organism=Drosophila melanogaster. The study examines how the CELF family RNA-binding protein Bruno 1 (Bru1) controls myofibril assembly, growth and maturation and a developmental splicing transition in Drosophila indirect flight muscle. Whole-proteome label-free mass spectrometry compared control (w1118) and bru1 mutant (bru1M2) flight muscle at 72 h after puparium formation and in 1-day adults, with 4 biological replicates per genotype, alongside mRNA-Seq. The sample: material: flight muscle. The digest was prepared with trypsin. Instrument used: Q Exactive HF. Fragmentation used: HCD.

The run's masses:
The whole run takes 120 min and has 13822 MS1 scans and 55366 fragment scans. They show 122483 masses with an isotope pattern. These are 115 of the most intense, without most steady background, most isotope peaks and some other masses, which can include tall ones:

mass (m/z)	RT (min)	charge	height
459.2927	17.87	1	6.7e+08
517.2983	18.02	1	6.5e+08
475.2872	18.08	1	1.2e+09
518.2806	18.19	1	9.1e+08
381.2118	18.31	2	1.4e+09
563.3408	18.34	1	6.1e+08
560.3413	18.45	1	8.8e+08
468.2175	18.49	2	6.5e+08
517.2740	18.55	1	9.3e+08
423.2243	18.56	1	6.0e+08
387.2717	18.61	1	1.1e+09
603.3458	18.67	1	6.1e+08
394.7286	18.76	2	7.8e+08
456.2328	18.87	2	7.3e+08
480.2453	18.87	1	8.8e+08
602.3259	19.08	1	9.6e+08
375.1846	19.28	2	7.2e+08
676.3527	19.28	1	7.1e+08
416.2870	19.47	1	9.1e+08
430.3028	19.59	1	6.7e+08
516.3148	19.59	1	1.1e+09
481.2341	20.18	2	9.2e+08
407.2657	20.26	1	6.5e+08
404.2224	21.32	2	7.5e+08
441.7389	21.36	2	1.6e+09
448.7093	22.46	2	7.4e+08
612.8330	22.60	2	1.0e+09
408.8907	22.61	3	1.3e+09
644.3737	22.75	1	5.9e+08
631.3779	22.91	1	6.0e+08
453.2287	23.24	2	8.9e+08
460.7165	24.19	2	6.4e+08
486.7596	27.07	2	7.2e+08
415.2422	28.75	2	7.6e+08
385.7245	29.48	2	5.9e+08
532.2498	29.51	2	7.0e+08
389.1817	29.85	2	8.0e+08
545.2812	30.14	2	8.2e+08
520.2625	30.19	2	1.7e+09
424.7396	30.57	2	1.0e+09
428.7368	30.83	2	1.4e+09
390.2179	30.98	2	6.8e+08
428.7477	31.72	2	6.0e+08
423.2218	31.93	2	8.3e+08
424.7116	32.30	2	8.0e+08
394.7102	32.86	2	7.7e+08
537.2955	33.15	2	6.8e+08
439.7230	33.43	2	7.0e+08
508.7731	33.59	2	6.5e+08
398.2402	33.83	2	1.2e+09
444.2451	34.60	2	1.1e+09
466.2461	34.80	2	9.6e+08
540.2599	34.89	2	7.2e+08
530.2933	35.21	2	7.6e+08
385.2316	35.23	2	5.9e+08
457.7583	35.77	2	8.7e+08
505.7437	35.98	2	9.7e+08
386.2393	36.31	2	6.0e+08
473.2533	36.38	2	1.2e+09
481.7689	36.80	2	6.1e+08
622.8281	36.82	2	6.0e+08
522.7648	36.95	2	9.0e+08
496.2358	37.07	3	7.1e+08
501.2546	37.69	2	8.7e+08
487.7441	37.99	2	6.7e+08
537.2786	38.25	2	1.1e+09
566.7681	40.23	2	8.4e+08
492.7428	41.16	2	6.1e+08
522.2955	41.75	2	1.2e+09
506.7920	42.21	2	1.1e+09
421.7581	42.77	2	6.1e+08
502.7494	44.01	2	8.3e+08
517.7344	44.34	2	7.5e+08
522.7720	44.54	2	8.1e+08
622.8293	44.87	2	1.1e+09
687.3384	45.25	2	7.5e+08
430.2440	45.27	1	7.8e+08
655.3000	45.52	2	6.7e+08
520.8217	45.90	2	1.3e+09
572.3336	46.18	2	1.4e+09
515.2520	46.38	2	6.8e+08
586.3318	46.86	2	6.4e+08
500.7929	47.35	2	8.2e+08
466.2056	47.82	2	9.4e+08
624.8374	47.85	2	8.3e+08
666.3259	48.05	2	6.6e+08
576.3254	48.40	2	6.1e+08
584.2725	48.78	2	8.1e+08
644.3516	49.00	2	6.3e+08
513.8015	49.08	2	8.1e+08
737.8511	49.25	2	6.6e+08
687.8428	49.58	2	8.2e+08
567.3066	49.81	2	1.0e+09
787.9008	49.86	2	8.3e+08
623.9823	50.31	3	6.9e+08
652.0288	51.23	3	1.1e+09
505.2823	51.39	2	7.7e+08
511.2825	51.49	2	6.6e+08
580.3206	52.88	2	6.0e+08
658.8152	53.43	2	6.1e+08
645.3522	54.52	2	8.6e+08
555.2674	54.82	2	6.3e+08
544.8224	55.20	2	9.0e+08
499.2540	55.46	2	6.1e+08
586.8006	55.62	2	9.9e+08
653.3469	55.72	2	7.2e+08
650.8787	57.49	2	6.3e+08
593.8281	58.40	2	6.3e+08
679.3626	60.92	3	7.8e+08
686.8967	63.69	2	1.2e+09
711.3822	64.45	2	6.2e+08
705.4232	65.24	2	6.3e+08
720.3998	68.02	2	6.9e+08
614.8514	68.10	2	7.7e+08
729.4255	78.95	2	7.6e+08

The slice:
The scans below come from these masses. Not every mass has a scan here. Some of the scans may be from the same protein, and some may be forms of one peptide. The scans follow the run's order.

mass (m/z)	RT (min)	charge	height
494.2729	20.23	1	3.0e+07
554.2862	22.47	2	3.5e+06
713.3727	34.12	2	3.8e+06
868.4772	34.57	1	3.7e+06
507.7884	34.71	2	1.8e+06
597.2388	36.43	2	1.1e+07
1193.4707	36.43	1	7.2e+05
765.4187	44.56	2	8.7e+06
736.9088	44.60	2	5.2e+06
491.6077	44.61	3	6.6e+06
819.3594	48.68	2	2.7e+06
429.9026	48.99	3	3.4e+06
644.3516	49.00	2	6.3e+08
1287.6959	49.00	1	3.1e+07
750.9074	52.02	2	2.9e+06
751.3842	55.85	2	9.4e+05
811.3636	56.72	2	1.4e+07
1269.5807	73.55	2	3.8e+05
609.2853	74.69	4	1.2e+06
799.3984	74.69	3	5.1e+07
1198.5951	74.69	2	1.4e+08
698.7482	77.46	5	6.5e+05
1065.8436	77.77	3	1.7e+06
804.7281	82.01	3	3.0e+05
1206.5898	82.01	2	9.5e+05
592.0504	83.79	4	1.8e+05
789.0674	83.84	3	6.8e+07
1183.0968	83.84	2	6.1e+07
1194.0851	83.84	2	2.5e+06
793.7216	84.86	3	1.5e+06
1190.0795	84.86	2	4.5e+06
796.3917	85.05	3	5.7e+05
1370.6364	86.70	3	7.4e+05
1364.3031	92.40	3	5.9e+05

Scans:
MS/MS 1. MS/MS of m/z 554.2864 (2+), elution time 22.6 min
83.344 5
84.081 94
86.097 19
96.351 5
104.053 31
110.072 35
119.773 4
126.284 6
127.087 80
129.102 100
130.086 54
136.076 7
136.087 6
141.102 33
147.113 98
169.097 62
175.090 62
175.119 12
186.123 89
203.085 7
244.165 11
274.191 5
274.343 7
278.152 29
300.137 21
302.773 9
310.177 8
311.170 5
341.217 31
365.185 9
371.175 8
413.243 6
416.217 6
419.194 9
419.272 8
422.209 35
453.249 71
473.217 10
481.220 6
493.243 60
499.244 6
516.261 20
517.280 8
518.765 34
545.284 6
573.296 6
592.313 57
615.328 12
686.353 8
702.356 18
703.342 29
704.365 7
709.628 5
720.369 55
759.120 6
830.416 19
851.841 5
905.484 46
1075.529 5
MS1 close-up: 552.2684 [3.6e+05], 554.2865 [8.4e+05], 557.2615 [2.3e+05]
Putative peptide: AMK(+57.02)QVAGSMK
Assignment confidence: 0.90
Peak assignments:
m/z 84.081: K-NH3 immonium
m/z 104.053: M immonium
m/z 129.102: y1-H2O+
m/z 130.086: y1-NH3+
m/z 147.113: y1+
m/z 175.090: a2+
m/z 203.085: b2+
m/z 278.152: y2+
m/z 365.185: y3+
m/z 371.175: b3-NH3+
m/z 422.209: y4+
m/z 453.249: y8++
m/z 493.243: y5+
m/z 516.261: b4+
m/z 518.765: y9++
m/z 545.284: p-H2O++
m/z 592.313: y6+
m/z 615.328: b5+
m/z 686.353: b6+
m/z 702.356: y7-H2O+
m/z 703.342: y7-NH3+
m/z 720.369: y7+
m/z 830.416: b8+
m/z 905.484: y8+

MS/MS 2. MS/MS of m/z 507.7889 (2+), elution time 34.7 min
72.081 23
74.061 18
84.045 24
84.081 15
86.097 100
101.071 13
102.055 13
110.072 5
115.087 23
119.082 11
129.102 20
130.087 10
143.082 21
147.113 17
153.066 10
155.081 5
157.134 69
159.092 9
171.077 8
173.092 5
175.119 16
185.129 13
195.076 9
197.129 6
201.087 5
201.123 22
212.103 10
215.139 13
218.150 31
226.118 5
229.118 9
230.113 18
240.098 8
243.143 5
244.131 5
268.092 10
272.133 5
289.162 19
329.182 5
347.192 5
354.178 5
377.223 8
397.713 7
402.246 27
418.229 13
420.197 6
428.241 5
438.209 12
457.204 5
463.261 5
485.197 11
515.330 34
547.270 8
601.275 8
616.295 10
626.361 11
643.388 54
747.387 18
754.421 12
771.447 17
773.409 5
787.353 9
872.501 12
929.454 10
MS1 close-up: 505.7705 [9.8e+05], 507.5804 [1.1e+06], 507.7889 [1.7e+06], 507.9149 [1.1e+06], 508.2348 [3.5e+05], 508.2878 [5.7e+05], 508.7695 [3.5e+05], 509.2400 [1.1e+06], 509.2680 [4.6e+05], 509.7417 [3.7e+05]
Putative peptide: AATQQLLNR
Assignment confidence: 0.99
Peak assignments:
m/z 74.061: T immonium
m/z 84.045: Q-NH3 immonium
m/z 86.097: L/I immonium
m/z 101.071: Q immonium
m/z 115.087: a2+
m/z 143.082: b2+
m/z 175.119: y1+
m/z 226.118: b3-H2O+
m/z 244.131: b3+
m/z 272.133: y2-NH3+
m/z 289.162: y2+
m/z 354.178: b4-H2O+
m/z 402.246: y3+
m/z 428.241: y7-NH3++
m/z 463.261: y8-H2O++
m/z 515.330: y4+
m/z 626.361: y5-NH3+
m/z 643.388: y5+
m/z 754.421: y6-NH3+
m/z 771.447: y6+
m/z 872.501: y7+

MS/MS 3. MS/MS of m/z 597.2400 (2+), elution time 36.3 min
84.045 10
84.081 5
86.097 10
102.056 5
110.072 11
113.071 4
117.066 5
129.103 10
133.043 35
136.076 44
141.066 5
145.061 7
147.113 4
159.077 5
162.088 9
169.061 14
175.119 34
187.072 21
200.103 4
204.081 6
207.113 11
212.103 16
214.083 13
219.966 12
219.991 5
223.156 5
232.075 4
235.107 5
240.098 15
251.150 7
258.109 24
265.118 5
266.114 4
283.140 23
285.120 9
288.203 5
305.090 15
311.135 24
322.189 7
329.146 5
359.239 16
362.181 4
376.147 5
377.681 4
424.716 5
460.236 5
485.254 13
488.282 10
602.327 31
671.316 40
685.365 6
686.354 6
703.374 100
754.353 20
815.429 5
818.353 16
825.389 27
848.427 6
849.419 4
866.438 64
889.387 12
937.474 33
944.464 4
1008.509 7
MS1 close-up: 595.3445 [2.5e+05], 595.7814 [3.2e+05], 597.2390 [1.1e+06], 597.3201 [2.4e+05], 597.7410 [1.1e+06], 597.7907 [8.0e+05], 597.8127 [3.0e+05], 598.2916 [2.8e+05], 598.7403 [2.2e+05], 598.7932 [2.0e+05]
Putative peptide: SGC(+57.02)AM(+15.99)GEYFR
Assignment confidence: 0.99
Peak assignments:
m/z 84.045: E-H2O immonium
m/z 102.056: E immonium
m/z 117.066: a2+
m/z 133.043: C(cam) immonium
m/z 136.076: Y immonium
m/z 145.061: b2+
m/z 175.119: y1+
m/z 305.090: b3+
m/z 322.189: y2+
m/z 485.254: y3+
m/z 671.316: y5+
m/z 754.353: y6-CH4SO+
m/z 818.353: y6+
m/z 825.389: y7-CH4SO+
m/z 889.387: y7+

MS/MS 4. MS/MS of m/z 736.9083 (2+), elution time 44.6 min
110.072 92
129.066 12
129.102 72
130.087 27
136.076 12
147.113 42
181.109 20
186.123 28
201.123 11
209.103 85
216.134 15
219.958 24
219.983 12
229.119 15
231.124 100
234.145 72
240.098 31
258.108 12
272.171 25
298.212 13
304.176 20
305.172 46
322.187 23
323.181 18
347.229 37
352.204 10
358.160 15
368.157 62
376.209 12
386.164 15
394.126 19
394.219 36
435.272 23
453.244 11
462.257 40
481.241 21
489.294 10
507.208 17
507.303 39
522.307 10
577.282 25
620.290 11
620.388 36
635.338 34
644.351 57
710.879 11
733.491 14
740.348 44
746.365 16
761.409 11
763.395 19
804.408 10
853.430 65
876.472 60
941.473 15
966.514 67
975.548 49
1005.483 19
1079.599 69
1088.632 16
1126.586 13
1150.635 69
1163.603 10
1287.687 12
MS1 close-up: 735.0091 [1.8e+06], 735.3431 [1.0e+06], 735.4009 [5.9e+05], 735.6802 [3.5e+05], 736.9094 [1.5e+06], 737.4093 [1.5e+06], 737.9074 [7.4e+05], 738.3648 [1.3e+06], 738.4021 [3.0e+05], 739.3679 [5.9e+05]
Putative peptide: GKHALIIYDDLSK
Assignment confidence: 0.99
Peak assignments:
m/z 110.072: H immonium
m/z 129.102: y1-H2O+
m/z 130.087: y1-NH3+
m/z 136.076: Y immonium
m/z 147.113: y1+
m/z 181.109: int HA-CO
m/z 186.123: b2+
m/z 201.123: int LS
m/z 209.103: int HA
m/z 216.134: y2-H2O+
m/z 229.119: int DL
m/z 234.145: y2+
m/z 298.212: int ALI
m/z 305.172: b3-H2O+
m/z 322.187: int HAL
m/z 323.181: b3+
m/z 347.229: y3+
m/z 376.209: b4-H2O+
m/z 394.126: int YDD
m/z 394.219: b4+
m/z 435.272: int HALI
m/z 462.257: y4+
m/z 489.294: b5-H2O+
m/z 507.208: int IYDD
m/z 507.303: b5+
m/z 577.282: y5+
m/z 620.388: b6+
m/z 644.351: y11++
m/z 740.348: y6+
m/z 853.430: y7+
m/z 966.514: y8+
m/z 1079.599: y9+
m/z 1126.586: b10+
m/z 1150.635: y10+
m/z 1287.687: y11+
Probably mixed in: EQQIVIQSSGGLSK, charge 2, m/z 737.40; its peaks: b2+ 258.108, b3+ 386.164, y7+ 635.338, y8+ 763.395, y9+ 876.472, y10+ 975.548, y11+ 1088.632

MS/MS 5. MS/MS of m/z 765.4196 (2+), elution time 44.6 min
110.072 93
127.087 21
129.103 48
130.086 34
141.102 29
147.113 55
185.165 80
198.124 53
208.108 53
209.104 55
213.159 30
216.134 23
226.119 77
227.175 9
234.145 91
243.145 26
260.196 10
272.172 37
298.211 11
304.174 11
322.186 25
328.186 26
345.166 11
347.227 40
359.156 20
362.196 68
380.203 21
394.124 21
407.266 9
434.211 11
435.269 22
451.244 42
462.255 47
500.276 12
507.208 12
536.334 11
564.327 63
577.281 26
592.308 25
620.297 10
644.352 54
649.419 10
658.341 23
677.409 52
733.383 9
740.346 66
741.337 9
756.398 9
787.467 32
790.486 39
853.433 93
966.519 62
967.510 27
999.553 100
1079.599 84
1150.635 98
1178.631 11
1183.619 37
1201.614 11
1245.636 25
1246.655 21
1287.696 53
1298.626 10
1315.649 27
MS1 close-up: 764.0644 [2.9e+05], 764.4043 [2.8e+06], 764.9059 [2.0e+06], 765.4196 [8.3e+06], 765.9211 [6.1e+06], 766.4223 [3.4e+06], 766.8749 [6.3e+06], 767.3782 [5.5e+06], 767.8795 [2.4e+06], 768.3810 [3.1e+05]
Putative peptide: GK(+57.02)HALIIYDDLSK
Assignment confidence: 0.40
Not ruled out: (+57.02)-GKHALIIYDDLSK - 0.30
The fragments leave the site open.
Peak assignments, assuming the first:
m/z 110.072: H immonium
m/z 129.103: y1-H2O+
m/z 130.086: y1-NH3+
m/z 147.113: y1+
m/z 209.104: int HA
m/z 216.134: y2-H2O+
m/z 226.119: b2-NH3+
m/z 227.175: int LI
m/z 234.145: y2+
m/z 243.145: b2+
m/z 298.211: int ALI
m/z 322.186: int HAL
m/z 347.227: y3+
m/z 362.196: b3-H2O+
m/z 380.203: b3+
m/z 394.124: int YDD
m/z 434.211: b4-NH3+
m/z 435.269: int HALI
m/z 451.244: b4+
m/z 462.255: y4+
m/z 507.208: int IYDD
m/z 536.334: a5+
m/z 564.327: b5+
m/z 577.281: y5+
m/z 592.308: b10++
m/z 644.352: y11++
m/z 649.419: a6+
m/z 677.409: b6+
m/z 740.346: y6+
m/z 790.486: b7+
m/z 853.433: y7+
m/z 966.519: y8+
m/z 1079.599: y9+
m/z 1150.635: y10+
m/z 1183.619: b10+
m/z 1287.696: y11+

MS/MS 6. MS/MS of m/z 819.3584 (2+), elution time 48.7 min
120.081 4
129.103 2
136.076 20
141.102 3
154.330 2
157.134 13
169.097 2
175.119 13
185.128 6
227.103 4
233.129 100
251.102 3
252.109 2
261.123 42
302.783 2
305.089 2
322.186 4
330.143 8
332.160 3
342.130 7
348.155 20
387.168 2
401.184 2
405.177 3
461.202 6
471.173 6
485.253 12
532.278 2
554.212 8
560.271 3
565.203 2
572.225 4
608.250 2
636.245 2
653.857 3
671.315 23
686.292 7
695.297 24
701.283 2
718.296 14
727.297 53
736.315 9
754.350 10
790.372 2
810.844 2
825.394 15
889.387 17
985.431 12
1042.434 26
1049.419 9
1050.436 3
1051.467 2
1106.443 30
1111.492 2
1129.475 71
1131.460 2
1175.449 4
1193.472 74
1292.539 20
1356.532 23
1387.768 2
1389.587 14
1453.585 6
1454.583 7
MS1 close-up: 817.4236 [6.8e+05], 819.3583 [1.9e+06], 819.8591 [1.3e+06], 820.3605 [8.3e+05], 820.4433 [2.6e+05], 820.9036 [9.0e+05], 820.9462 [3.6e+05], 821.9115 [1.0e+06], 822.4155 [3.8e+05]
Compared with scan 3, the neutral mass is about 444.24 Da heavier. Shared peaks include scan 3's y1+, y2+, y3+, y5+ and y7+.
Putative peptide: LAPYSGC(+57.02)AM(+15.99)GEYFR
Assignment confidence: 0.99
Peak assignments:
m/z 120.081: F immonium
m/z 136.076: Y immonium
m/z 141.102: int AP-CO
m/z 157.134: a2+
m/z 169.097: int AP
m/z 175.119: y1+
m/z 185.128: b2+
m/z 233.129: int PY-CO
m/z 251.102: int YS
m/z 261.123: int PY
m/z 305.089: int SGC(+57.02)
m/z 322.186: y2+
m/z 330.143: int PYS-H2O
m/z 332.160: int APY
m/z 348.155: int PYS
m/z 405.177: int PYSG
m/z 485.253: y3+
m/z 532.278: b5+
m/z 636.245: int PYSGC(+57.02)A
m/z 671.315: y5+
m/z 695.297: y12-CH4SO++
m/z 718.296: y12-H2O++
m/z 727.297: y12++
m/z 754.350: y6-CH4SO+
m/z 810.844: p-NH3++
m/z 825.394: y7-CH4SO+
m/z 889.387: y7+
m/z 1049.419: y8+
m/z 1106.443: y9+
m/z 1129.475: y10-CH4SO+
m/z 1175.449: y10-H2O+
m/z 1193.472: y10+
m/z 1292.539: y11-CH4SO+
m/z 1356.532: y11+
m/z 1389.587: y12-CH4SO+
m/z 1453.585: y12+
m/z 1454.583: y12+ 13C

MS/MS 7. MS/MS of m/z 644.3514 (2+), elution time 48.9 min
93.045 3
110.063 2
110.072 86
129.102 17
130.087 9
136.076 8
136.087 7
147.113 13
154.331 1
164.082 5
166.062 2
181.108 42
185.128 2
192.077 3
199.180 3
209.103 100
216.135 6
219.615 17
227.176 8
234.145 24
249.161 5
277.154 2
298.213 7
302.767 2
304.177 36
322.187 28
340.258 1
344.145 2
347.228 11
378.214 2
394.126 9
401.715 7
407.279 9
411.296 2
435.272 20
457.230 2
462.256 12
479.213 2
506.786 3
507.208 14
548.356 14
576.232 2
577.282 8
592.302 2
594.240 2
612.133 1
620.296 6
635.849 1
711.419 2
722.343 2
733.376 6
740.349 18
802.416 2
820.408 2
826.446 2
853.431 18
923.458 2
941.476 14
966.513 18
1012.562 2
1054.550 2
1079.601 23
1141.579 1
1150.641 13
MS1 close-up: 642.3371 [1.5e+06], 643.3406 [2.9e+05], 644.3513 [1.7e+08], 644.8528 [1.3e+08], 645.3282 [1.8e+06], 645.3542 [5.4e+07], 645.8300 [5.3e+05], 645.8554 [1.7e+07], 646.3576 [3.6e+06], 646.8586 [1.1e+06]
Compared with scan 4, this peptide measures about 185.11 Da lighter. The peaks in common include that scan's y3+, y4+, y5+, y6+, y7+, y8+, y9+ and y10+. Shifted by that mass: scan 4's b4+ to 209.103 (b2+ here), b5+ to 322.187 (b3+ here), b6+ to 435.272 (b4+ here), b10+ to 941.476 (b8+ here).
Putative peptide: HALIIYDDLSK
Assignment confidence: 0.99
Peak assignments:
m/z 110.072: H immonium
m/z 129.102: y1-H2O+
m/z 130.087: y1-NH3+
m/z 136.076: Y immonium
m/z 147.113: y1+
m/z 181.108: a2+
m/z 185.128: int AL
m/z 199.180: int LI-CO
m/z 209.103: b2+
m/z 216.135: y2-H2O+
m/z 227.176: int LI
m/z 234.145: y2+
m/z 249.161: int IY-CO
m/z 277.154: int IY
m/z 298.213: int ALI
m/z 304.177: b3-H2O+
m/z 322.187: b3+
m/z 340.258: int LII
m/z 344.145: int DDL
m/z 347.228: y3+
m/z 394.126: int YDD
m/z 407.279: a4+
m/z 411.296: int ALII
m/z 435.272: b4+
m/z 462.256: y4+
m/z 507.208: int IYDD
m/z 548.356: b5+
m/z 577.282: y5+
m/z 711.419: b6+
m/z 740.349: y6+
m/z 826.446: b7+
m/z 853.431: y7+
m/z 923.458: b8-H2O+
m/z 941.476: b8+
m/z 966.513: y8+
m/z 1054.550: b9+
m/z 1079.601: y9+
m/z 1141.579: b10+
m/z 1150.641: y10+

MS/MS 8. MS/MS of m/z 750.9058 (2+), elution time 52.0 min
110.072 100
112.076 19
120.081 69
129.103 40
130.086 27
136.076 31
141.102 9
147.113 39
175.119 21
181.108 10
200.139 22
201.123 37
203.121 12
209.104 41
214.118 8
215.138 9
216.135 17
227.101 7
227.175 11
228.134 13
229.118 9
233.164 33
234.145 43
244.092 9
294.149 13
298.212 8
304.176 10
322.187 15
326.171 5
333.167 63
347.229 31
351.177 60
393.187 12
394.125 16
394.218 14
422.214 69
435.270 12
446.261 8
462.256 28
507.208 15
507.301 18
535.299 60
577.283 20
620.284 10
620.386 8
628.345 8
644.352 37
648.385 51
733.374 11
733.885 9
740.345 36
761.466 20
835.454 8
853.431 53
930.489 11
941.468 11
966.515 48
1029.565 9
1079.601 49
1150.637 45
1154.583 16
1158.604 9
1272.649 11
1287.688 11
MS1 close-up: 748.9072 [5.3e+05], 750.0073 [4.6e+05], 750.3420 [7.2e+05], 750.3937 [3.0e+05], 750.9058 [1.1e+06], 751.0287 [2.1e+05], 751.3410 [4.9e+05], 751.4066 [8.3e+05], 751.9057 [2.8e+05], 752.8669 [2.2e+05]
Relative to scan 4, the neutral mass is about 27.99 Da heavier. Recurring here: scan 4's y5+, y6+, y7+, y8+, y9+, y10+, y11+ and y11++. Shifted by that mass: scan 4's b2+ to 214.118, b3+ to 351.177, b4+ to 422.214, b5+ to 535.299, b6+ to 648.385.
Putative peptide: GK(+27.99)HALIIYDDLSK
Assignment confidence: 0.60
Not ruled out: (+27.99)-GKHALIIYDDLSK - 0.30
The fragments leave the site open.
Peak assignments, assuming the first:
m/z 110.072: H immonium
m/z 129.103: y1-H2O+
m/z 130.086: y1-NH3+
m/z 136.076: Y immonium
m/z 147.113: y1+
m/z 181.108: int HA-CO
m/z 201.123: int LS
m/z 209.104: int HA
m/z 214.118: b2+
m/z 216.135: y2-H2O+
m/z 227.175: int LI
m/z 229.118: int DL
m/z 234.145: y2+
m/z 298.212: int ALI
m/z 322.187: int HAL
m/z 333.167: b3-H2O+
m/z 347.229: y3+
m/z 351.177: b3+
m/z 394.125: int YDD
m/z 394.218: a4+
m/z 422.214: b4+
m/z 435.270: int HALI
m/z 462.256: y4+
m/z 507.208: int IYDD
m/z 507.301: a5+
m/z 535.299: b5+
m/z 577.283: y5+
m/z 620.386: a6+
m/z 644.352: y11++
m/z 648.385: b6+
m/z 740.345: y6+
m/z 761.466: b7+
m/z 853.431: y7+
m/z 966.515: y8+
m/z 1079.601: y9+
m/z 1150.637: y10+
m/z 1154.583: b10+
m/z 1287.688: y11+

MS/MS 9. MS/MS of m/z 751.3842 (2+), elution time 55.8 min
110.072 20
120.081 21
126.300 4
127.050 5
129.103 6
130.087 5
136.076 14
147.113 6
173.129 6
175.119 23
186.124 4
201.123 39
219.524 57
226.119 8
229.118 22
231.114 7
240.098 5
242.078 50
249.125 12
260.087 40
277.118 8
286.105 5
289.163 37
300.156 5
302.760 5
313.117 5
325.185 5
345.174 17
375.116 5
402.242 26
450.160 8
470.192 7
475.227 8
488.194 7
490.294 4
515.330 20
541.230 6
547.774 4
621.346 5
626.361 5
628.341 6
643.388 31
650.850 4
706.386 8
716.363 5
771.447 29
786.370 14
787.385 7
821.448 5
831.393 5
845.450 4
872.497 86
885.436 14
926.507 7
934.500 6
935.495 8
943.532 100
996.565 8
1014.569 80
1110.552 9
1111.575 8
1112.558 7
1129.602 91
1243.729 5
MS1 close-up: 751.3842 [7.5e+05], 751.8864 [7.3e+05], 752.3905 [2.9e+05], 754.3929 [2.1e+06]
Relative to scan 2, this peptide measures about 487.19 Da heavier. Shared peaks include scan 2's y1+, y2+, y3+, y4+, y5+, y6+ and y7+.
Putative peptide: GSDLDAATQQLLNR
Assignment confidence: 0.99
Peak assignments:
m/z 127.050: b2-H2O+
m/z 175.119: y1+
m/z 201.123: int DL-CO
m/z 229.118: int DL
m/z 242.078: b3-H2O+
m/z 260.087: b3+
m/z 289.163: y2+
m/z 300.156: int LDA
m/z 402.242: y3+
m/z 470.192: b5-H2O+
m/z 488.194: b5+
m/z 515.330: y4+
m/z 541.230: b6-H2O+
m/z 626.361: y5-NH3+
m/z 643.388: y5+
m/z 771.447: y6+
m/z 872.497: y7+
m/z 926.507: y8-NH3+
m/z 943.532: y8+
m/z 996.565: y9-H2O+
m/z 1014.569: y9+
m/z 1111.575: y10-H2O+
m/z 1112.558: y10-NH3+
m/z 1129.602: y10+

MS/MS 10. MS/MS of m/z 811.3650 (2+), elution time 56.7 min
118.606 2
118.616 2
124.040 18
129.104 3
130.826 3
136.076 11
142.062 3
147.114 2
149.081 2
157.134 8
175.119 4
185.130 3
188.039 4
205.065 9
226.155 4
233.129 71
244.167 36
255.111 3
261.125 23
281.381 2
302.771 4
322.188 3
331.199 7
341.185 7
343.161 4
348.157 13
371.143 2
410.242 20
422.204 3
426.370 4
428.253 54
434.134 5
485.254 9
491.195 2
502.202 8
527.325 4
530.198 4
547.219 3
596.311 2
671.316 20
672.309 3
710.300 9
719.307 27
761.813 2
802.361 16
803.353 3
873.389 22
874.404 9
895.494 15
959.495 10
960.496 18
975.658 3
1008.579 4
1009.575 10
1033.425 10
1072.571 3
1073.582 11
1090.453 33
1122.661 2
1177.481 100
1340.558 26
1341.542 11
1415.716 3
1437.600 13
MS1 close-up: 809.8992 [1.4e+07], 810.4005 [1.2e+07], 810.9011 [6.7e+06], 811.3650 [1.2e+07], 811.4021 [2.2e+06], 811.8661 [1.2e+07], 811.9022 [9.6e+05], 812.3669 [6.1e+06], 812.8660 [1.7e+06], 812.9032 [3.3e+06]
Compared with scan 6, the neutral mass is about 15.99 Da lighter. Shared peaks include scan 6's b2+, y1+, y2+, y3+ and y5+. Moved by the same mass: that scan's y7+ to 873.389, y8+ to 1033.425, y9+ to 1090.453, y10+ to 1177.481, y11+ to 1340.558.
Putative peptide: LAPYSGC(+57.02)AMGEYFR
Assignment confidence: 0.99
Peak assignments:
m/z 136.076: Y immonium
m/z 157.134: a2+
m/z 175.119: y1+
m/z 185.130: b2+
m/z 233.129: int PY-CO
m/z 261.125: int PY
m/z 322.188: y2+
m/z 348.157: int PYS
m/z 485.254: y3+
m/z 671.316: y5+
m/z 710.300: y12-H2O++
m/z 719.307: y12++
m/z 802.361: y6+
m/z 873.389: y7+
m/z 1033.425: y8+
m/z 1090.453: y9+
m/z 1177.481: y10+
m/z 1340.558: y11+
m/z 1437.600: y12+

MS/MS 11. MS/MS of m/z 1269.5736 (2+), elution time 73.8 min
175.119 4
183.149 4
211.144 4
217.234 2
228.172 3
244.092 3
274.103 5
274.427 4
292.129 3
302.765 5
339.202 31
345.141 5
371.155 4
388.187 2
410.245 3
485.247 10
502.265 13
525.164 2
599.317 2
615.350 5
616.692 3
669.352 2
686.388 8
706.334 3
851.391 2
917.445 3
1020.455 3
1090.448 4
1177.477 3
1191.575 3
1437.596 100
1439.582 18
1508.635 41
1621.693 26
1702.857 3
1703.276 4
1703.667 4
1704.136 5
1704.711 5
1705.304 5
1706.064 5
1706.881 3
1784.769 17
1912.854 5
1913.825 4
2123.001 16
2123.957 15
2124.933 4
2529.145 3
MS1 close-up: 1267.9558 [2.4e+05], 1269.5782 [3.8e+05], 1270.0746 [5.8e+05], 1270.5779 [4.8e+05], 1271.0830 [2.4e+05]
Relative to scan 10, this peptide measures about 916.42 Da heavier. Shared peaks include that scan's y1+, y3+, y9+, y10+ and y12+.
Putative peptide: ASDAAPLQYLAPYSGC(+57.02)AMGEYFR
Assignment confidence: 0.99
Peak assignments:
m/z 175.119: y1+
m/z 183.149: int PL-CO
m/z 211.144: int PL
m/z 274.103: b3+
m/z 292.129: int QY
m/z 339.202: int PLQ
m/z 345.141: b4+
m/z 485.247: y3+
m/z 502.265: int PLQY
m/z 615.350: int PLQYL
m/z 686.388: int PLQYLA
m/z 917.445: b9+
m/z 1090.448: y9+
m/z 1177.477: y10+
m/z 1437.596: y12+
m/z 1508.635: y13+
m/z 1621.693: y14+
m/z 1784.769: y15+
m/z 1912.854: y16+
m/z 2123.001: y18+

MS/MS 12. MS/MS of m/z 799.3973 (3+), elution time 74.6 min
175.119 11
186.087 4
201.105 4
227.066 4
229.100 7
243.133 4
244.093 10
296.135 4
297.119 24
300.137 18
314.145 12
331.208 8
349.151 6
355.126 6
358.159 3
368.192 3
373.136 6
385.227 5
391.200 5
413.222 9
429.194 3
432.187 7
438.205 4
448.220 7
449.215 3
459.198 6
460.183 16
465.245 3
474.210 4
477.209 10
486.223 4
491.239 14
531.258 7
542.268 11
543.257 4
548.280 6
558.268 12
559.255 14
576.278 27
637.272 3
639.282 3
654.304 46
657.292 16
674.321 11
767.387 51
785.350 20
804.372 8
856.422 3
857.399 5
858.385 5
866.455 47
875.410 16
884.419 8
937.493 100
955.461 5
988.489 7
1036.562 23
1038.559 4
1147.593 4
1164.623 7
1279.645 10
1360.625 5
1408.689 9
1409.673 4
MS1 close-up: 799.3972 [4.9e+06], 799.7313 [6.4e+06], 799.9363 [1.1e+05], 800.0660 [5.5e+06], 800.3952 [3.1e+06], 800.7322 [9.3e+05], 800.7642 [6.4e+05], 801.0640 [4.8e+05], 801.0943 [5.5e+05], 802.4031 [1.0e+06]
Putative peptide: QGQYVPMAIEDQVAVIYC(+57.02)GVR
Assignment confidence: 0.99
Peak assignments:
m/z 175.119: y1+
m/z 186.087: b2+
m/z 201.105: int PM-CO
m/z 229.100: int PM
m/z 243.133: int IE
m/z 244.093: int DQ
m/z 296.135: b3-H2O+
m/z 297.119: b3-NH3+
m/z 300.137: int PMA
m/z 314.145: b3+
m/z 331.208: y3+
m/z 349.151: int GQY
m/z 355.126: int EDQ-H2O
m/z 358.159: int IED
m/z 373.136: int EDQ
m/z 391.200: int QYV
m/z 413.222: int PMAI
m/z 448.220: int GQYV
m/z 449.215: a4+
m/z 459.198: b4-H2O+
m/z 460.183: b4-NH3+
m/z 474.210: y4-NH3+
m/z 477.209: b4+
m/z 486.223: int IEDQ
m/z 491.239: y4+
m/z 542.268: int PMAIE
m/z 548.280: a5+
m/z 558.268: b5-H2O+
m/z 559.255: b5-NH3+
m/z 576.278: b5+
m/z 637.272: y5-NH3+
m/z 654.304: y5+
m/z 657.292: int PMAIED
m/z 767.387: y6+
m/z 804.372: b7+
m/z 857.399: b8-H2O+
m/z 858.385: b8-NH3+
m/z 866.455: y7+
m/z 875.410: b8+
m/z 937.493: y8+
m/z 988.489: b9+
m/z 1036.562: y9+
m/z 1147.593: y10-NH3+
m/z 1164.623: y10+
m/z 1279.645: y11+
m/z 1360.625: b12+
m/z 1408.689: y12+

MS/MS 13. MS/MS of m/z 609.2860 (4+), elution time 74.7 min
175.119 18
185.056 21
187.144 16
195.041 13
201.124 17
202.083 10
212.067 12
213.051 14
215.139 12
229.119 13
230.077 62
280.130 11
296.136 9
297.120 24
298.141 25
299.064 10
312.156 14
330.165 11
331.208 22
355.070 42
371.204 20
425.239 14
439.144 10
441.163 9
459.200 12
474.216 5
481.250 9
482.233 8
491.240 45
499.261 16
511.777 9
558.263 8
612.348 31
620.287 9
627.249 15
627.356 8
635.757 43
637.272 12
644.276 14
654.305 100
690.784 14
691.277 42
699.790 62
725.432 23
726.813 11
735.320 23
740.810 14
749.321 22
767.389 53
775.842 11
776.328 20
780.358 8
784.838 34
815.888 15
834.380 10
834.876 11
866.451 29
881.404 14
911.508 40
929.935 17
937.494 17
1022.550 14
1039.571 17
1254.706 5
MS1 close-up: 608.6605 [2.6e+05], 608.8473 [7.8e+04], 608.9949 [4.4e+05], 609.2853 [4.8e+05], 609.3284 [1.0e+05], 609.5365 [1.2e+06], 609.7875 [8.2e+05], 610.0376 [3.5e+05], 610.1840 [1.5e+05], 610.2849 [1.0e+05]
Relative to scan 12, the neutral mass is about 37.94 Da heavier. The peaks in common include scan 12's y1+, y3+, y4+, y5+, y6+, y7+ and y8+.
Putative peptide: QGQYVPMAIEDQVAVIYC(+57.02)GVR plus a calcium ion in place of two protons (+37.947 Da), site not determined
Assignment confidence: 0.90
Peak assignments:
m/z 175.119: y1+
m/z 296.136: b3-H2O+
m/z 297.120: b3-NH3+
m/z 331.208: y3+
m/z 459.200: b4-H2O+
m/z 474.216: y4-NH3+
m/z 491.240: y4+
m/z 558.263: b5-H2O+
m/z 637.272: y5-NH3+
m/z 654.305: y5+
m/z 767.389: y6+
m/z 780.358: y13++
m/z 815.888: y14++
m/z 866.451: y7+
m/z 881.404: y15++
m/z 929.935: y16++
m/z 937.494: y8+

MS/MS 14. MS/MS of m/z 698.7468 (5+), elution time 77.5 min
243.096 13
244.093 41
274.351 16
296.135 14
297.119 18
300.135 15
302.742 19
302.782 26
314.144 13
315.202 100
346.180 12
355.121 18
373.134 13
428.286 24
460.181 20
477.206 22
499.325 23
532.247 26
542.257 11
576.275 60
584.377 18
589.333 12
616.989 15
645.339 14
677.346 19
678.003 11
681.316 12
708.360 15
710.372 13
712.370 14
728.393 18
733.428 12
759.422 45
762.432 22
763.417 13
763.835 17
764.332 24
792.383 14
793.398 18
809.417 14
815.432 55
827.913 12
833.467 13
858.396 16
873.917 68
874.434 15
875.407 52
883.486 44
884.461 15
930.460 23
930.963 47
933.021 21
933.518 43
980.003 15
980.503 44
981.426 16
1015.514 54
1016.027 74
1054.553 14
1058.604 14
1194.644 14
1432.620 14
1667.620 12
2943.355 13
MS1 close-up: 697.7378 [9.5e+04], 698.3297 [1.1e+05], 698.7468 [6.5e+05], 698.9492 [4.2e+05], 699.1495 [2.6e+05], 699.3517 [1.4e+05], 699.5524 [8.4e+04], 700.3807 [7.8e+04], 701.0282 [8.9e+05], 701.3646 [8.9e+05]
Putative peptide: QGQYVPMAIEDQVAVIYC(+57.02)GVRGHLDKMDPAK selected as M+1
Assignment confidence: 0.70
Not ruled out: QGQYVPMAIEDQ(+0.98)VAVIYC(+57.02)GVRGHLDKMDPAK - 0.20
Deamidation and a 13C precursor both add about 1 Da.
Peak assignments, assuming the first:
m/z 296.135: b3-H2O+
m/z 297.119: b3-NH3+
m/z 300.135: int PMA
m/z 314.144: b3+
m/z 315.202: y3+
m/z 355.121: int EDQ-H2O
m/z 373.134: int EDQ
m/z 460.181: b4-NH3+
m/z 477.206: b4+
m/z 576.275: b5+
m/z 677.346: y18+++
m/z 710.372: y19+++
m/z 712.370: y13++
m/z 792.383: y14++
m/z 858.396: b8-NH3+
m/z 873.917: y15++
m/z 875.407: b8+
m/z 930.460: y16++
m/z 930.963: y16++ 13C
m/z 980.003: y17++
m/z 980.503: y17++ 13C
m/z 1015.514: y18++

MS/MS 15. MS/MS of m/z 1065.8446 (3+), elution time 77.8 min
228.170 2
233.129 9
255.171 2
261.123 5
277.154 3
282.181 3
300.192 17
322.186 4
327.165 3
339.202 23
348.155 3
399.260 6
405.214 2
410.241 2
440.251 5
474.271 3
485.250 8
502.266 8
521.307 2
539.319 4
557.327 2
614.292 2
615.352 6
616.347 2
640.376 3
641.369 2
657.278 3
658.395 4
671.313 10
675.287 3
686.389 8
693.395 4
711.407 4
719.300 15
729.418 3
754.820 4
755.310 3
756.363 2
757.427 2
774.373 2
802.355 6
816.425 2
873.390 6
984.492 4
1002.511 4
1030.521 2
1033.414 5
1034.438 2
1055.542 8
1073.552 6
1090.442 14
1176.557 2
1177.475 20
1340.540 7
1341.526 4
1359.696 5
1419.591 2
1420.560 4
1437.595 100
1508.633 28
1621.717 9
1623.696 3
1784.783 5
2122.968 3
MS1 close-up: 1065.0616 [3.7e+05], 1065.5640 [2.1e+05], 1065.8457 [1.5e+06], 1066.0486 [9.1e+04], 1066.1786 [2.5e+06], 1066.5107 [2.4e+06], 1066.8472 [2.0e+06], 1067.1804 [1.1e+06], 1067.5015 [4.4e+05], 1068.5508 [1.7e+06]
Against scan 11, the neutral mass is about 657.38 Da heavier. The peaks in common include scan 11's y3+, y9+, y10+, y12+, y13+, y14+, y15+ and y18+. Shifted by that mass: scan 11's b4+ to 1002.511 (b11+ here).
Putative peptide: SVIVSATASDAAPLQYLAPYSGC(+57.02)AMGEYFR
Assignment confidence: 0.99
Peak assignments:
m/z 233.129: int PY-CO
m/z 261.123: int PY
m/z 277.154: int YL
m/z 282.181: b3-H2O+
m/z 300.192: b3+
m/z 322.186: y2+
m/z 339.202: int PLQ
m/z 348.155: int PYS
m/z 399.260: b4+
m/z 405.214: int LQY
m/z 410.241: int APLQ
m/z 485.250: y3+
m/z 502.266: int PLQY
m/z 539.319: b6-H2O+
m/z 557.327: b6+
m/z 614.292: y4+
m/z 615.352: int PLQYL
m/z 671.313: y5+
m/z 686.389: int PLQYLA
m/z 711.407: b8-H2O+
m/z 719.300: y12++
m/z 729.418: b8+
m/z 754.820: y13++
m/z 802.355: y6+
m/z 873.390: y7+
m/z 984.492: b11-H2O+
m/z 1002.511: b11+
m/z 1033.414: y8+
m/z 1055.542: b12-H2O+
m/z 1073.552: b12+
m/z 1090.442: y9+
m/z 1177.475: y10+
m/z 1340.540: y11+
m/z 1419.591: y12-H2O+
m/z 1420.560: y12-NH3+
m/z 1437.595: y12+
m/z 1508.633: y13+
m/z 1621.717: y14+
m/z 1784.783: y15+
m/z 2122.968: y18+

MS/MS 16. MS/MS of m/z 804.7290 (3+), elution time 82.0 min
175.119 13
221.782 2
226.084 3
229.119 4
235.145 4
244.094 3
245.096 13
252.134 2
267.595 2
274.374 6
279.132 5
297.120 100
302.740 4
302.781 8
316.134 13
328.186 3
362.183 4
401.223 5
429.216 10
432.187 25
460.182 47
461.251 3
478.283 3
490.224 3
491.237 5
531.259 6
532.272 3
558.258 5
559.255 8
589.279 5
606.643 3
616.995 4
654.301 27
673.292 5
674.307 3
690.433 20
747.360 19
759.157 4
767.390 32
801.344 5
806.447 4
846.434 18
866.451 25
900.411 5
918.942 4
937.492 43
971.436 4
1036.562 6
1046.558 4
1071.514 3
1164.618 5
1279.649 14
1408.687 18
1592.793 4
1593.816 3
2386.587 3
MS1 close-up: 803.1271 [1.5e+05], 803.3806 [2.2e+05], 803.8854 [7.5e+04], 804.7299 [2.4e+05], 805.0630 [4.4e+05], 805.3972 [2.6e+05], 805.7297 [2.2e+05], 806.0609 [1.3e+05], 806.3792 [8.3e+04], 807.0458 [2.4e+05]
Relative to scan 12, the neutral mass is about 16.00 Da heavier. The peaks in common include that scan's y5+, y6+, y7+, y8+, y9+, y10+, y11+ and y12+.
Putative peptide: QGQYVPM(+15.99)AIEDQVAVIYC(+57.02)GVR
Assignment confidence: 0.99
Peak assignments:
m/z 175.119: y1+
m/z 244.094: int DQ
m/z 245.096: int PM(+15.99)
m/z 297.120: b3-NH3+
m/z 316.134: int PM(+15.99)A
m/z 429.216: int PM(+15.99)AI
m/z 460.182: b4-NH3+
m/z 491.237: y4+
m/z 558.258: b5-H2O+
m/z 559.255: b5-NH3+
m/z 654.301: y5+
m/z 767.390: y6+
m/z 866.451: y7+
m/z 918.942: y16++
m/z 937.492: y8+
m/z 1036.562: y9+
m/z 1164.618: y10+
m/z 1279.649: y11+
m/z 1408.687: y12+
m/z 1592.793: y14+

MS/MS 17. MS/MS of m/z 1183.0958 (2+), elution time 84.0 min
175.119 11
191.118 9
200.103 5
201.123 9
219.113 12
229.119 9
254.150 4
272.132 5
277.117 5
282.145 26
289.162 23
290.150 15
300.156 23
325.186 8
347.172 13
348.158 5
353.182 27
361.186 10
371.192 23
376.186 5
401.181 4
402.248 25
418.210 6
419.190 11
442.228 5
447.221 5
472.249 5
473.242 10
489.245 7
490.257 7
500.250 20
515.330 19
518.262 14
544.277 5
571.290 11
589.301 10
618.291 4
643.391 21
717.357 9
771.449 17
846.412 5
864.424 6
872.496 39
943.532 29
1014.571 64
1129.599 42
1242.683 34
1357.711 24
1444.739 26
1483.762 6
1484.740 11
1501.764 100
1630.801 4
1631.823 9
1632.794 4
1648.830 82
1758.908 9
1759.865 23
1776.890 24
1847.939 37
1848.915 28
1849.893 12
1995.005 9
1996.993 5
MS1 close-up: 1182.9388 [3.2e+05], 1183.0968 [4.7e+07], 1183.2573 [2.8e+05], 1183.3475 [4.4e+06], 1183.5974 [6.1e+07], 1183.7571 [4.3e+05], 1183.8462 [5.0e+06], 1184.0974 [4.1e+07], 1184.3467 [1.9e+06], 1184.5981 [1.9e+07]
Compared with scan 9, this peptide measures about 863.42 Da heavier. Recurring here: scan 9's y3+, y4+, y5+, y6+, y7+, y8+, y9+ and y10+.
Putative peptide: EVAAFAQFGSDLDAATQQLLNR
Assignment confidence: 0.99
Peak assignments:
m/z 175.119: y1+
m/z 191.118: int AF-CO
m/z 200.103: int AQ
m/z 201.123: a2+
m/z 219.113: int AF
m/z 229.119: b2+
m/z 282.145: b3-H2O+
m/z 289.162: y2+
m/z 290.150: int AAF
m/z 300.156: b3+
m/z 347.172: int FAQ
m/z 353.182: b4-H2O+
m/z 361.186: int AAFA
m/z 371.192: b4+
m/z 402.248: y3+
m/z 418.210: int AFAQ
m/z 500.250: b5-H2O+
m/z 515.330: y4+
m/z 518.262: b5+
m/z 571.290: b6-H2O+
m/z 589.301: b6+
m/z 643.391: y5+
m/z 717.357: b7+
m/z 771.449: y6+
m/z 846.412: b8-H2O+
m/z 864.424: b8+
m/z 872.496: y7+
m/z 943.532: y8+
m/z 1014.571: y9+
m/z 1129.599: y10+
m/z 1242.683: y11+
m/z 1357.711: y12+
m/z 1444.739: y13+
m/z 1483.762: y14-H2O+
m/z 1484.740: y14-NH3+
m/z 1501.764: y14+
m/z 1648.830: y15+
m/z 1759.865: y16-NH3+
m/z 1776.890: y16+
m/z 1847.939: y17+
m/z 1995.005: y18+

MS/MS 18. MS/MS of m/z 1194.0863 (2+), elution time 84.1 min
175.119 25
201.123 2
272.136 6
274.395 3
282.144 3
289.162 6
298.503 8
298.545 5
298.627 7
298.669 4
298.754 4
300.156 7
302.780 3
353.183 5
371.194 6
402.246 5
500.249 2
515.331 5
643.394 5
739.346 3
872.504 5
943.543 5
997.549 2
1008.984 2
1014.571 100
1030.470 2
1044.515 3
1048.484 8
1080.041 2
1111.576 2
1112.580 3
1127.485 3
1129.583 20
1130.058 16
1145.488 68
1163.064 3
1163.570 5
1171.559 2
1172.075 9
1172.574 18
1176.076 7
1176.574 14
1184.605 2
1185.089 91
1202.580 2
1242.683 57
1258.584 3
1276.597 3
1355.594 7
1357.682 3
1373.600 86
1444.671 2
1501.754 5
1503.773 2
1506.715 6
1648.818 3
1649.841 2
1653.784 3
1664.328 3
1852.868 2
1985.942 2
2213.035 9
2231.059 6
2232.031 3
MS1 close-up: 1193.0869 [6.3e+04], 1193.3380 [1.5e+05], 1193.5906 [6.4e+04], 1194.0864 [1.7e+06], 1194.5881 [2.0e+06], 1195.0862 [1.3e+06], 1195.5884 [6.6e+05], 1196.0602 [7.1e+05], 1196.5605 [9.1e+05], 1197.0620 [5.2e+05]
Putative peptide: no peptide assigned

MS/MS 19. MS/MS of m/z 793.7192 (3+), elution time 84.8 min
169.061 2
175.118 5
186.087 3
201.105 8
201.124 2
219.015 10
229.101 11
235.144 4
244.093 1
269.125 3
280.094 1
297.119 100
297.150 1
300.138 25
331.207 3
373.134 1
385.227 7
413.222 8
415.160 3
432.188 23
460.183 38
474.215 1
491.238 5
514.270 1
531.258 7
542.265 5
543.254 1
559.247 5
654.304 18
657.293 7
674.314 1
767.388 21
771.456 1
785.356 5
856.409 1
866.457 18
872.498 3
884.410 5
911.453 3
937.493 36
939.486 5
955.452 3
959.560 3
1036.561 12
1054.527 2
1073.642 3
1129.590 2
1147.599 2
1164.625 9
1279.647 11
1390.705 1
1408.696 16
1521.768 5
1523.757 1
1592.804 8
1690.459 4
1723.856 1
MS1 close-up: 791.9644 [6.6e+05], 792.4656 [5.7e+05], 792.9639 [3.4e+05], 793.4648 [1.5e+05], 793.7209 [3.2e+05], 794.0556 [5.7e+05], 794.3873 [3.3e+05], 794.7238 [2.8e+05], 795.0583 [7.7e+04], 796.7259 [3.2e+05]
Against scan 12, this peptide measures about 17.03 Da lighter. The peaks in common include scan 12's y5+, y6+, y7+, y8+, y9+, y10+, y11+ and y12+. Shifted by that mass: scan 12's b4+ to 460.183, b5+ to 559.247.
Putative peptide: (-17.03)-QGQYVPMAIEDQVAVIYC(+57.02)GVR
Assignment confidence: 0.99
Peak assignments:
m/z 169.061: b2+
m/z 175.118: y1+
m/z 186.087: int GQ
m/z 201.105: int PM-CO
m/z 229.101: int PM
m/z 244.093: int DQ
m/z 269.125: a3+
m/z 280.094: b3-NH3+
m/z 297.119: b3+
m/z 300.138: int PMA
m/z 331.207: y3+
m/z 373.134: int EDQ
m/z 413.222: int PMAI
m/z 432.188: a4+
m/z 460.183: b4+
m/z 474.215: y4-NH3+
m/z 491.238: y4+
m/z 531.258: a5+
m/z 542.265: int PMAIE
m/z 559.247: b5+
m/z 654.304: y5+
m/z 657.293: int PMAIED
m/z 767.388: y6+
m/z 866.457: y7+
m/z 937.493: y8+
m/z 1036.561: y9+
m/z 1147.599: y10-NH3+
m/z 1164.625: y10+
m/z 1279.647: y11+
m/z 1408.696: y12+
m/z 1521.768: y13+
m/z 1592.804: y14+
m/z 1723.856: y15+

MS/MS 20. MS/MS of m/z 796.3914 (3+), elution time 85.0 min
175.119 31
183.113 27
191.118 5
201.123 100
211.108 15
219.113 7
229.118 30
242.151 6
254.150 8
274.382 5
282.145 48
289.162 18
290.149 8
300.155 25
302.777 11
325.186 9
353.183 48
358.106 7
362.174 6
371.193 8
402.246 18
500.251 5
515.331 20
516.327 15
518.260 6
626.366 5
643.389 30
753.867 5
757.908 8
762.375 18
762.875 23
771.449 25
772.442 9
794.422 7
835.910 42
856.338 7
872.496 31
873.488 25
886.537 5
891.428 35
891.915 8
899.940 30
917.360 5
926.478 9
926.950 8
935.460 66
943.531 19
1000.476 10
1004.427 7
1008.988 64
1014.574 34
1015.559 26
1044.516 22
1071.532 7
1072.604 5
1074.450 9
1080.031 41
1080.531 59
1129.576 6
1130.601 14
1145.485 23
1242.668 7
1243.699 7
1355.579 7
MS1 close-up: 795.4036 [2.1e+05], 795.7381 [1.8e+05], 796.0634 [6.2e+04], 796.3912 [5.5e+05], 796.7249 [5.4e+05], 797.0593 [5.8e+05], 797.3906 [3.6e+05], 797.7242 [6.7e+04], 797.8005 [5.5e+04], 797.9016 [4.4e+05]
Compared with scan 17, the neutral mass is about 21.98 Da heavier. The peaks in common include scan 17's y3+, y4+, y5+, y6+, y7+, y8+, y9+ and y11+.
Putative peptide: EVAAFAQFGSDLDAATQQLLNR with a sodium ion in place of a proton (+21.982 Da) (unlocalised)
Assignment confidence: 0.90
Peak assignments:
m/z 175.119: y1+
m/z 191.118: int AF-CO
m/z 201.123: a2+
m/z 211.108: b2-H2O+
m/z 219.113: int AF
m/z 229.118: b2+
m/z 242.151: int QL
m/z 282.145: b3-H2O+
m/z 289.162: y2+
m/z 290.149: int AAF
m/z 300.155: b3+
m/z 353.183: b4-H2O+
m/z 371.193: b4+
m/z 402.246: y3+
m/z 500.251: b5-H2O+
m/z 515.331: y4+
m/z 518.260: b5+
m/z 626.366: y5-NH3+
m/z 643.389: y5+
m/z 753.867: y14-NH3++
m/z 762.375: y14++
m/z 762.875: y14++ 13C
m/z 771.449: y6+
m/z 835.910: y15++
m/z 872.496: y7+
m/z 891.428: y16-NH3++
m/z 899.940: y16++
m/z 926.950: y17-NH3++
m/z 935.460: y17++
m/z 943.531: y8+
m/z 1000.476: y18-NH3++
m/z 1008.988: y18++
m/z 1014.574: y9+
m/z 1044.516: y19++
m/z 1080.031: y20++
m/z 1080.531: y20++ 13C
m/z 1145.485: b11+
m/z 1242.668: y11+
m/z 1355.579: b13-H2O+

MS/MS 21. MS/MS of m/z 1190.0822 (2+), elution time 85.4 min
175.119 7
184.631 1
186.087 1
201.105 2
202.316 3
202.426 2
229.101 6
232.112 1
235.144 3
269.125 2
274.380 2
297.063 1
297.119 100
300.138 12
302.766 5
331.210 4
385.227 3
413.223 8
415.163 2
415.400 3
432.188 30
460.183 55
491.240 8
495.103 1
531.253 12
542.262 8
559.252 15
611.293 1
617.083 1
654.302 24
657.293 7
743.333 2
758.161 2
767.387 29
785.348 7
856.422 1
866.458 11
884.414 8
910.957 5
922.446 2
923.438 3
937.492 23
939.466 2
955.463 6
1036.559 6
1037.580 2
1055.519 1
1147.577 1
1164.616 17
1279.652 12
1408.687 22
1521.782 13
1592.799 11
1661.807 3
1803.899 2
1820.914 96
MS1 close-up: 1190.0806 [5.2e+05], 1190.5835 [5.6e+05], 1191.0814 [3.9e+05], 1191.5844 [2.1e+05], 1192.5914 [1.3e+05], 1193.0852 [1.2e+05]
Same neutral mass as scan 19, at another charge. Recurring here: that scan's y7+, y8+, y9+, y10+, y11+, y12+, y13+ and y14+.
Putative peptide: (-17.03)-QGQYVPMAIEDQVAVIYC(+57.02)GVR
Assignment confidence: 0.99
Peak assignments:
m/z 175.119: y1+
m/z 186.087: int GQ
m/z 201.105: int PM-CO
m/z 229.101: int PM
m/z 269.125: a3+
m/z 297.119: b3+
m/z 300.138: int PMA
m/z 331.210: y3+
m/z 413.223: int PMAI
m/z 432.188: a4+
m/z 460.183: b4+
m/z 491.240: y4+
m/z 531.253: a5+
m/z 542.262: int PMAIE
m/z 559.252: b5+
m/z 654.302: y5+
m/z 657.293: int PMAIED
m/z 767.387: y6+
m/z 866.458: y7+
m/z 910.957: y16++
m/z 937.492: y8+
m/z 1036.559: y9+
m/z 1164.616: y10+
m/z 1279.652: y11+
m/z 1408.687: y12+
m/z 1521.782: y13+
m/z 1592.799: y14+
m/z 1803.899: y16-NH3+
m/z 1820.914: y16+

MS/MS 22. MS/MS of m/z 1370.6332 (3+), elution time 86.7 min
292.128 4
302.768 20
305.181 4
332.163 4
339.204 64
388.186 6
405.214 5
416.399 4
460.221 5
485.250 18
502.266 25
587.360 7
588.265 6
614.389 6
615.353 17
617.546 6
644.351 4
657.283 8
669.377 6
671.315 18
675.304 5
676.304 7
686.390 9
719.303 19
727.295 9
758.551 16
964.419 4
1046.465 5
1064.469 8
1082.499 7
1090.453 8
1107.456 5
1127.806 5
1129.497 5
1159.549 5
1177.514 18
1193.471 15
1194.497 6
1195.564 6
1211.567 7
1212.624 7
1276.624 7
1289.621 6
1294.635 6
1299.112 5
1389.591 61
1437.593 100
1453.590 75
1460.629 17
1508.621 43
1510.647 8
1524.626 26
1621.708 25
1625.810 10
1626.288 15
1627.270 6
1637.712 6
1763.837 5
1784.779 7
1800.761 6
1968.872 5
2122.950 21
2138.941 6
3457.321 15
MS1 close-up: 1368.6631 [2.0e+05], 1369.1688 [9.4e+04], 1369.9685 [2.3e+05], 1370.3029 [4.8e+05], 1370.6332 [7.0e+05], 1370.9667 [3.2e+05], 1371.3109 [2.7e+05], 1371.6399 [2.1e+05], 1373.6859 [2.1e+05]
Putative peptide: LTDSGAMGYSVIVSATASDAAPLQYLAPYSGC(+57.02)AM(+15.99)GEYFR selected as M+3
Assignment confidence: 0.85
Not ruled out: LTDSGAMGYSVIVSATASDAAPLQ(+0.98)YLAPYSGC(+57.02)AM(+15.99)GEYFR selected as M+2 - 0.05
Deamidation and a 13C precursor both add about 1 Da.
Peak assignments, assuming the first:
m/z 332.163: int APY
m/z 339.204: int PLQ
m/z 405.214: int LQY
m/z 485.250: y3+
m/z 502.266: int PLQY
m/z 615.353: int PLQYL
m/z 671.315: y5+
m/z 676.304: b7+
m/z 686.390: int PLQYLA
m/z 727.295: y12++
m/z 1064.469: b11-H2O+
m/z 1193.471: y10+
m/z 1195.564: b12+
m/z 1276.624: b13-H2O+
m/z 1294.635: b13+
m/z 1389.591: y12-CH4SO+
m/z 1453.590: y12+
m/z 1460.629: y13-CH4SO+
m/z 1524.626: y13+
m/z 1637.712: y14+
m/z 1800.761: y15+
m/z 2138.941: y18+

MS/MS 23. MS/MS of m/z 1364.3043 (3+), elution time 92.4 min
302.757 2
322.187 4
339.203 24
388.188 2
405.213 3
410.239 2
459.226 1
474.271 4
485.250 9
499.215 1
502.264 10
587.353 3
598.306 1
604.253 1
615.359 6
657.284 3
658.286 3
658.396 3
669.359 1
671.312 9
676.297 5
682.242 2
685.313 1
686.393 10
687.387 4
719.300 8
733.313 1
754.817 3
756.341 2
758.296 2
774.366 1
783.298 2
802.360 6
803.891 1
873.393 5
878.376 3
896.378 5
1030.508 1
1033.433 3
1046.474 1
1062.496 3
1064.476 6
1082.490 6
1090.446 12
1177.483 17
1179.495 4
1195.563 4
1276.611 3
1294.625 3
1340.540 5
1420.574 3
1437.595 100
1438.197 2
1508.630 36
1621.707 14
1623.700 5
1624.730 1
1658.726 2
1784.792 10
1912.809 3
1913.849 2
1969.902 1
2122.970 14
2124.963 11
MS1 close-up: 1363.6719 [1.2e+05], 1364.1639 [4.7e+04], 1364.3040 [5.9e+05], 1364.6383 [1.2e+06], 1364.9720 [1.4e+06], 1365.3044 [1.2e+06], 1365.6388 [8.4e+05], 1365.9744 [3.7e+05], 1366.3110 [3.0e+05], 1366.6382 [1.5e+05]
Against scan 15, this peptide measures about 895.38 Da heavier. The peaks in common include that scan's y11+, y12+, y12++, y13+, y13++, y14+, y15+ and y18+. Moved by the same mass: scan 15's b3+ to 1195.563 (b12+ here), b4+ to 1294.625 (b13+ here).
Putative peptide: LTDSGAMGYSVIVSATASDAAPLQYLAPYSGC(+57.02)AMGEYFR
Assignment confidence: 0.99
Peak assignments:
m/z 322.187: y2+
m/z 339.203: int PLQ
m/z 405.213: int LQY
m/z 410.239: int APLQ
m/z 485.250: y3+
m/z 502.264: int PLQY
m/z 658.286: b7-H2O+
m/z 671.312: y5+
m/z 676.297: b7+
m/z 719.300: y12++
m/z 733.313: b8+
m/z 754.817: y13++
m/z 802.360: y6+
m/z 873.393: y7+
m/z 878.376: b9-H2O+
m/z 896.378: b9+
m/z 1033.433: y8+
m/z 1064.476: b11-H2O+
m/z 1082.490: b11+
m/z 1090.446: y9+
m/z 1177.483: y10+
m/z 1195.563: b12+
m/z 1276.611: b13-H2O+
m/z 1294.625: b13+
m/z 1340.540: y11+
m/z 1420.574: y12-NH3+
m/z 1437.595: y12+
m/z 1508.630: y13+
m/z 1621.707: y14+
m/z 1784.792: y15+
m/z 1912.809: y16+
m/z 2122.970: y18+

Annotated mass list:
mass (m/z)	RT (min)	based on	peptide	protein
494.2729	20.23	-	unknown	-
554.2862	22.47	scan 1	AMK(+57.02)QVAGSMK	blw
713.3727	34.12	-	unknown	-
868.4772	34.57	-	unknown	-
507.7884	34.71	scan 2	AATQQLLNR	blw
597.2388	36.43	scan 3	SGC(+57.02)AM(+15.99)GEYFR	blw
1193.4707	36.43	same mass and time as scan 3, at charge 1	SGC(+57.02)AM(+15.99)GEYFR	blw
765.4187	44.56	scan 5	GK(+57.02)HALIIYDDLSK (only a guess)	blw, if the peptide is right
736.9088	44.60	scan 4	GKHALIIYDDLSK	blw
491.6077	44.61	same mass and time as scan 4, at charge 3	GKHALIIYDDLSK	blw
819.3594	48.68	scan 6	LAPYSGC(+57.02)AM(+15.99)GEYFR	blw
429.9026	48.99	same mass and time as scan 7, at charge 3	HALIIYDDLSK	blw
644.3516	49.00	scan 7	HALIIYDDLSK	blw
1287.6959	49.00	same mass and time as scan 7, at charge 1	HALIIYDDLSK	blw
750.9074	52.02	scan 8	GK(+27.99)HALIIYDDLSK (site uncertain)	blw
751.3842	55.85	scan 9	GSDLDAATQQLLNR	blw
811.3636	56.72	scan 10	LAPYSGC(+57.02)AMGEYFR	blw
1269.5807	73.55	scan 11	ASDAAPLQYLAPYSGC(+57.02)AMGEYFR	blw
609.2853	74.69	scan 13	QGQYVPMAIEDQVAVIYC(+57.02)GVR + a calcium ion in place of two protons (+37.947 Da) (site open)	blw
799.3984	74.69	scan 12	QGQYVPMAIEDQVAVIYC(+57.02)GVR	blw
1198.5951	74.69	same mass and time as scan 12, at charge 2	QGQYVPMAIEDQVAVIYC(+57.02)GVR	blw
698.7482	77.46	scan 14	QGQYVPMAIEDQVAVIYC(+57.02)GVRGHLDKMDPAK selected as M+1 (uncertain)	blw
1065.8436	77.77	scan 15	SVIVSATASDAAPLQYLAPYSGC(+57.02)AMGEYFR	blw
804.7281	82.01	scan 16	QGQYVPM(+15.99)AIEDQVAVIYC(+57.02)GVR	blw
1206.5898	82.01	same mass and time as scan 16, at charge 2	QGQYVPM(+15.99)AIEDQVAVIYC(+57.02)GVR	blw
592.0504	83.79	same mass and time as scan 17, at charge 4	EVAAFAQFGSDLDAATQQLLNR	blw
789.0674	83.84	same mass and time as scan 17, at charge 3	EVAAFAQFGSDLDAATQQLLNR	blw
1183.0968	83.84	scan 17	EVAAFAQFGSDLDAATQQLLNR	blw
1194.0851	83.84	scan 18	unknown	-
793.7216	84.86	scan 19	(-17.03)-QGQYVPMAIEDQVAVIYC(+57.02)GVR	blw
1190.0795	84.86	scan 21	(-17.03)-QGQYVPMAIEDQVAVIYC(+57.02)GVR	blw
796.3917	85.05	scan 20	EVAAFAQFGSDLDAATQQLLNR plus a sodium ion in place of a proton (+21.982 Da), site not determined	blw
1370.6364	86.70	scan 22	LTDSGAMGYSVIVSATASDAAPLQYLAPYSGC(+57.02)AM(+15.99)GEYFR selected as M+3	blw
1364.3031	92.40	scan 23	LTDSGAMGYSVIVSATASDAAPLQYLAPYSGC(+57.02)AMGEYFR	blw

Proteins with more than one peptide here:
- Scans 1, 2, 3, 4, 6, 7, 8, 9, 10, 11, 12, 13, 14, 15, 16, 17, 19, 20, 21, 22 and 23: 13 peptides of ATP synthase subunit alpha, mitochondrial (blw, P35381). These scans cover residues 262-300, 303-315, 424-433, 441-462 and 472-502 of its 552 residues. Scan 5 may belong here too.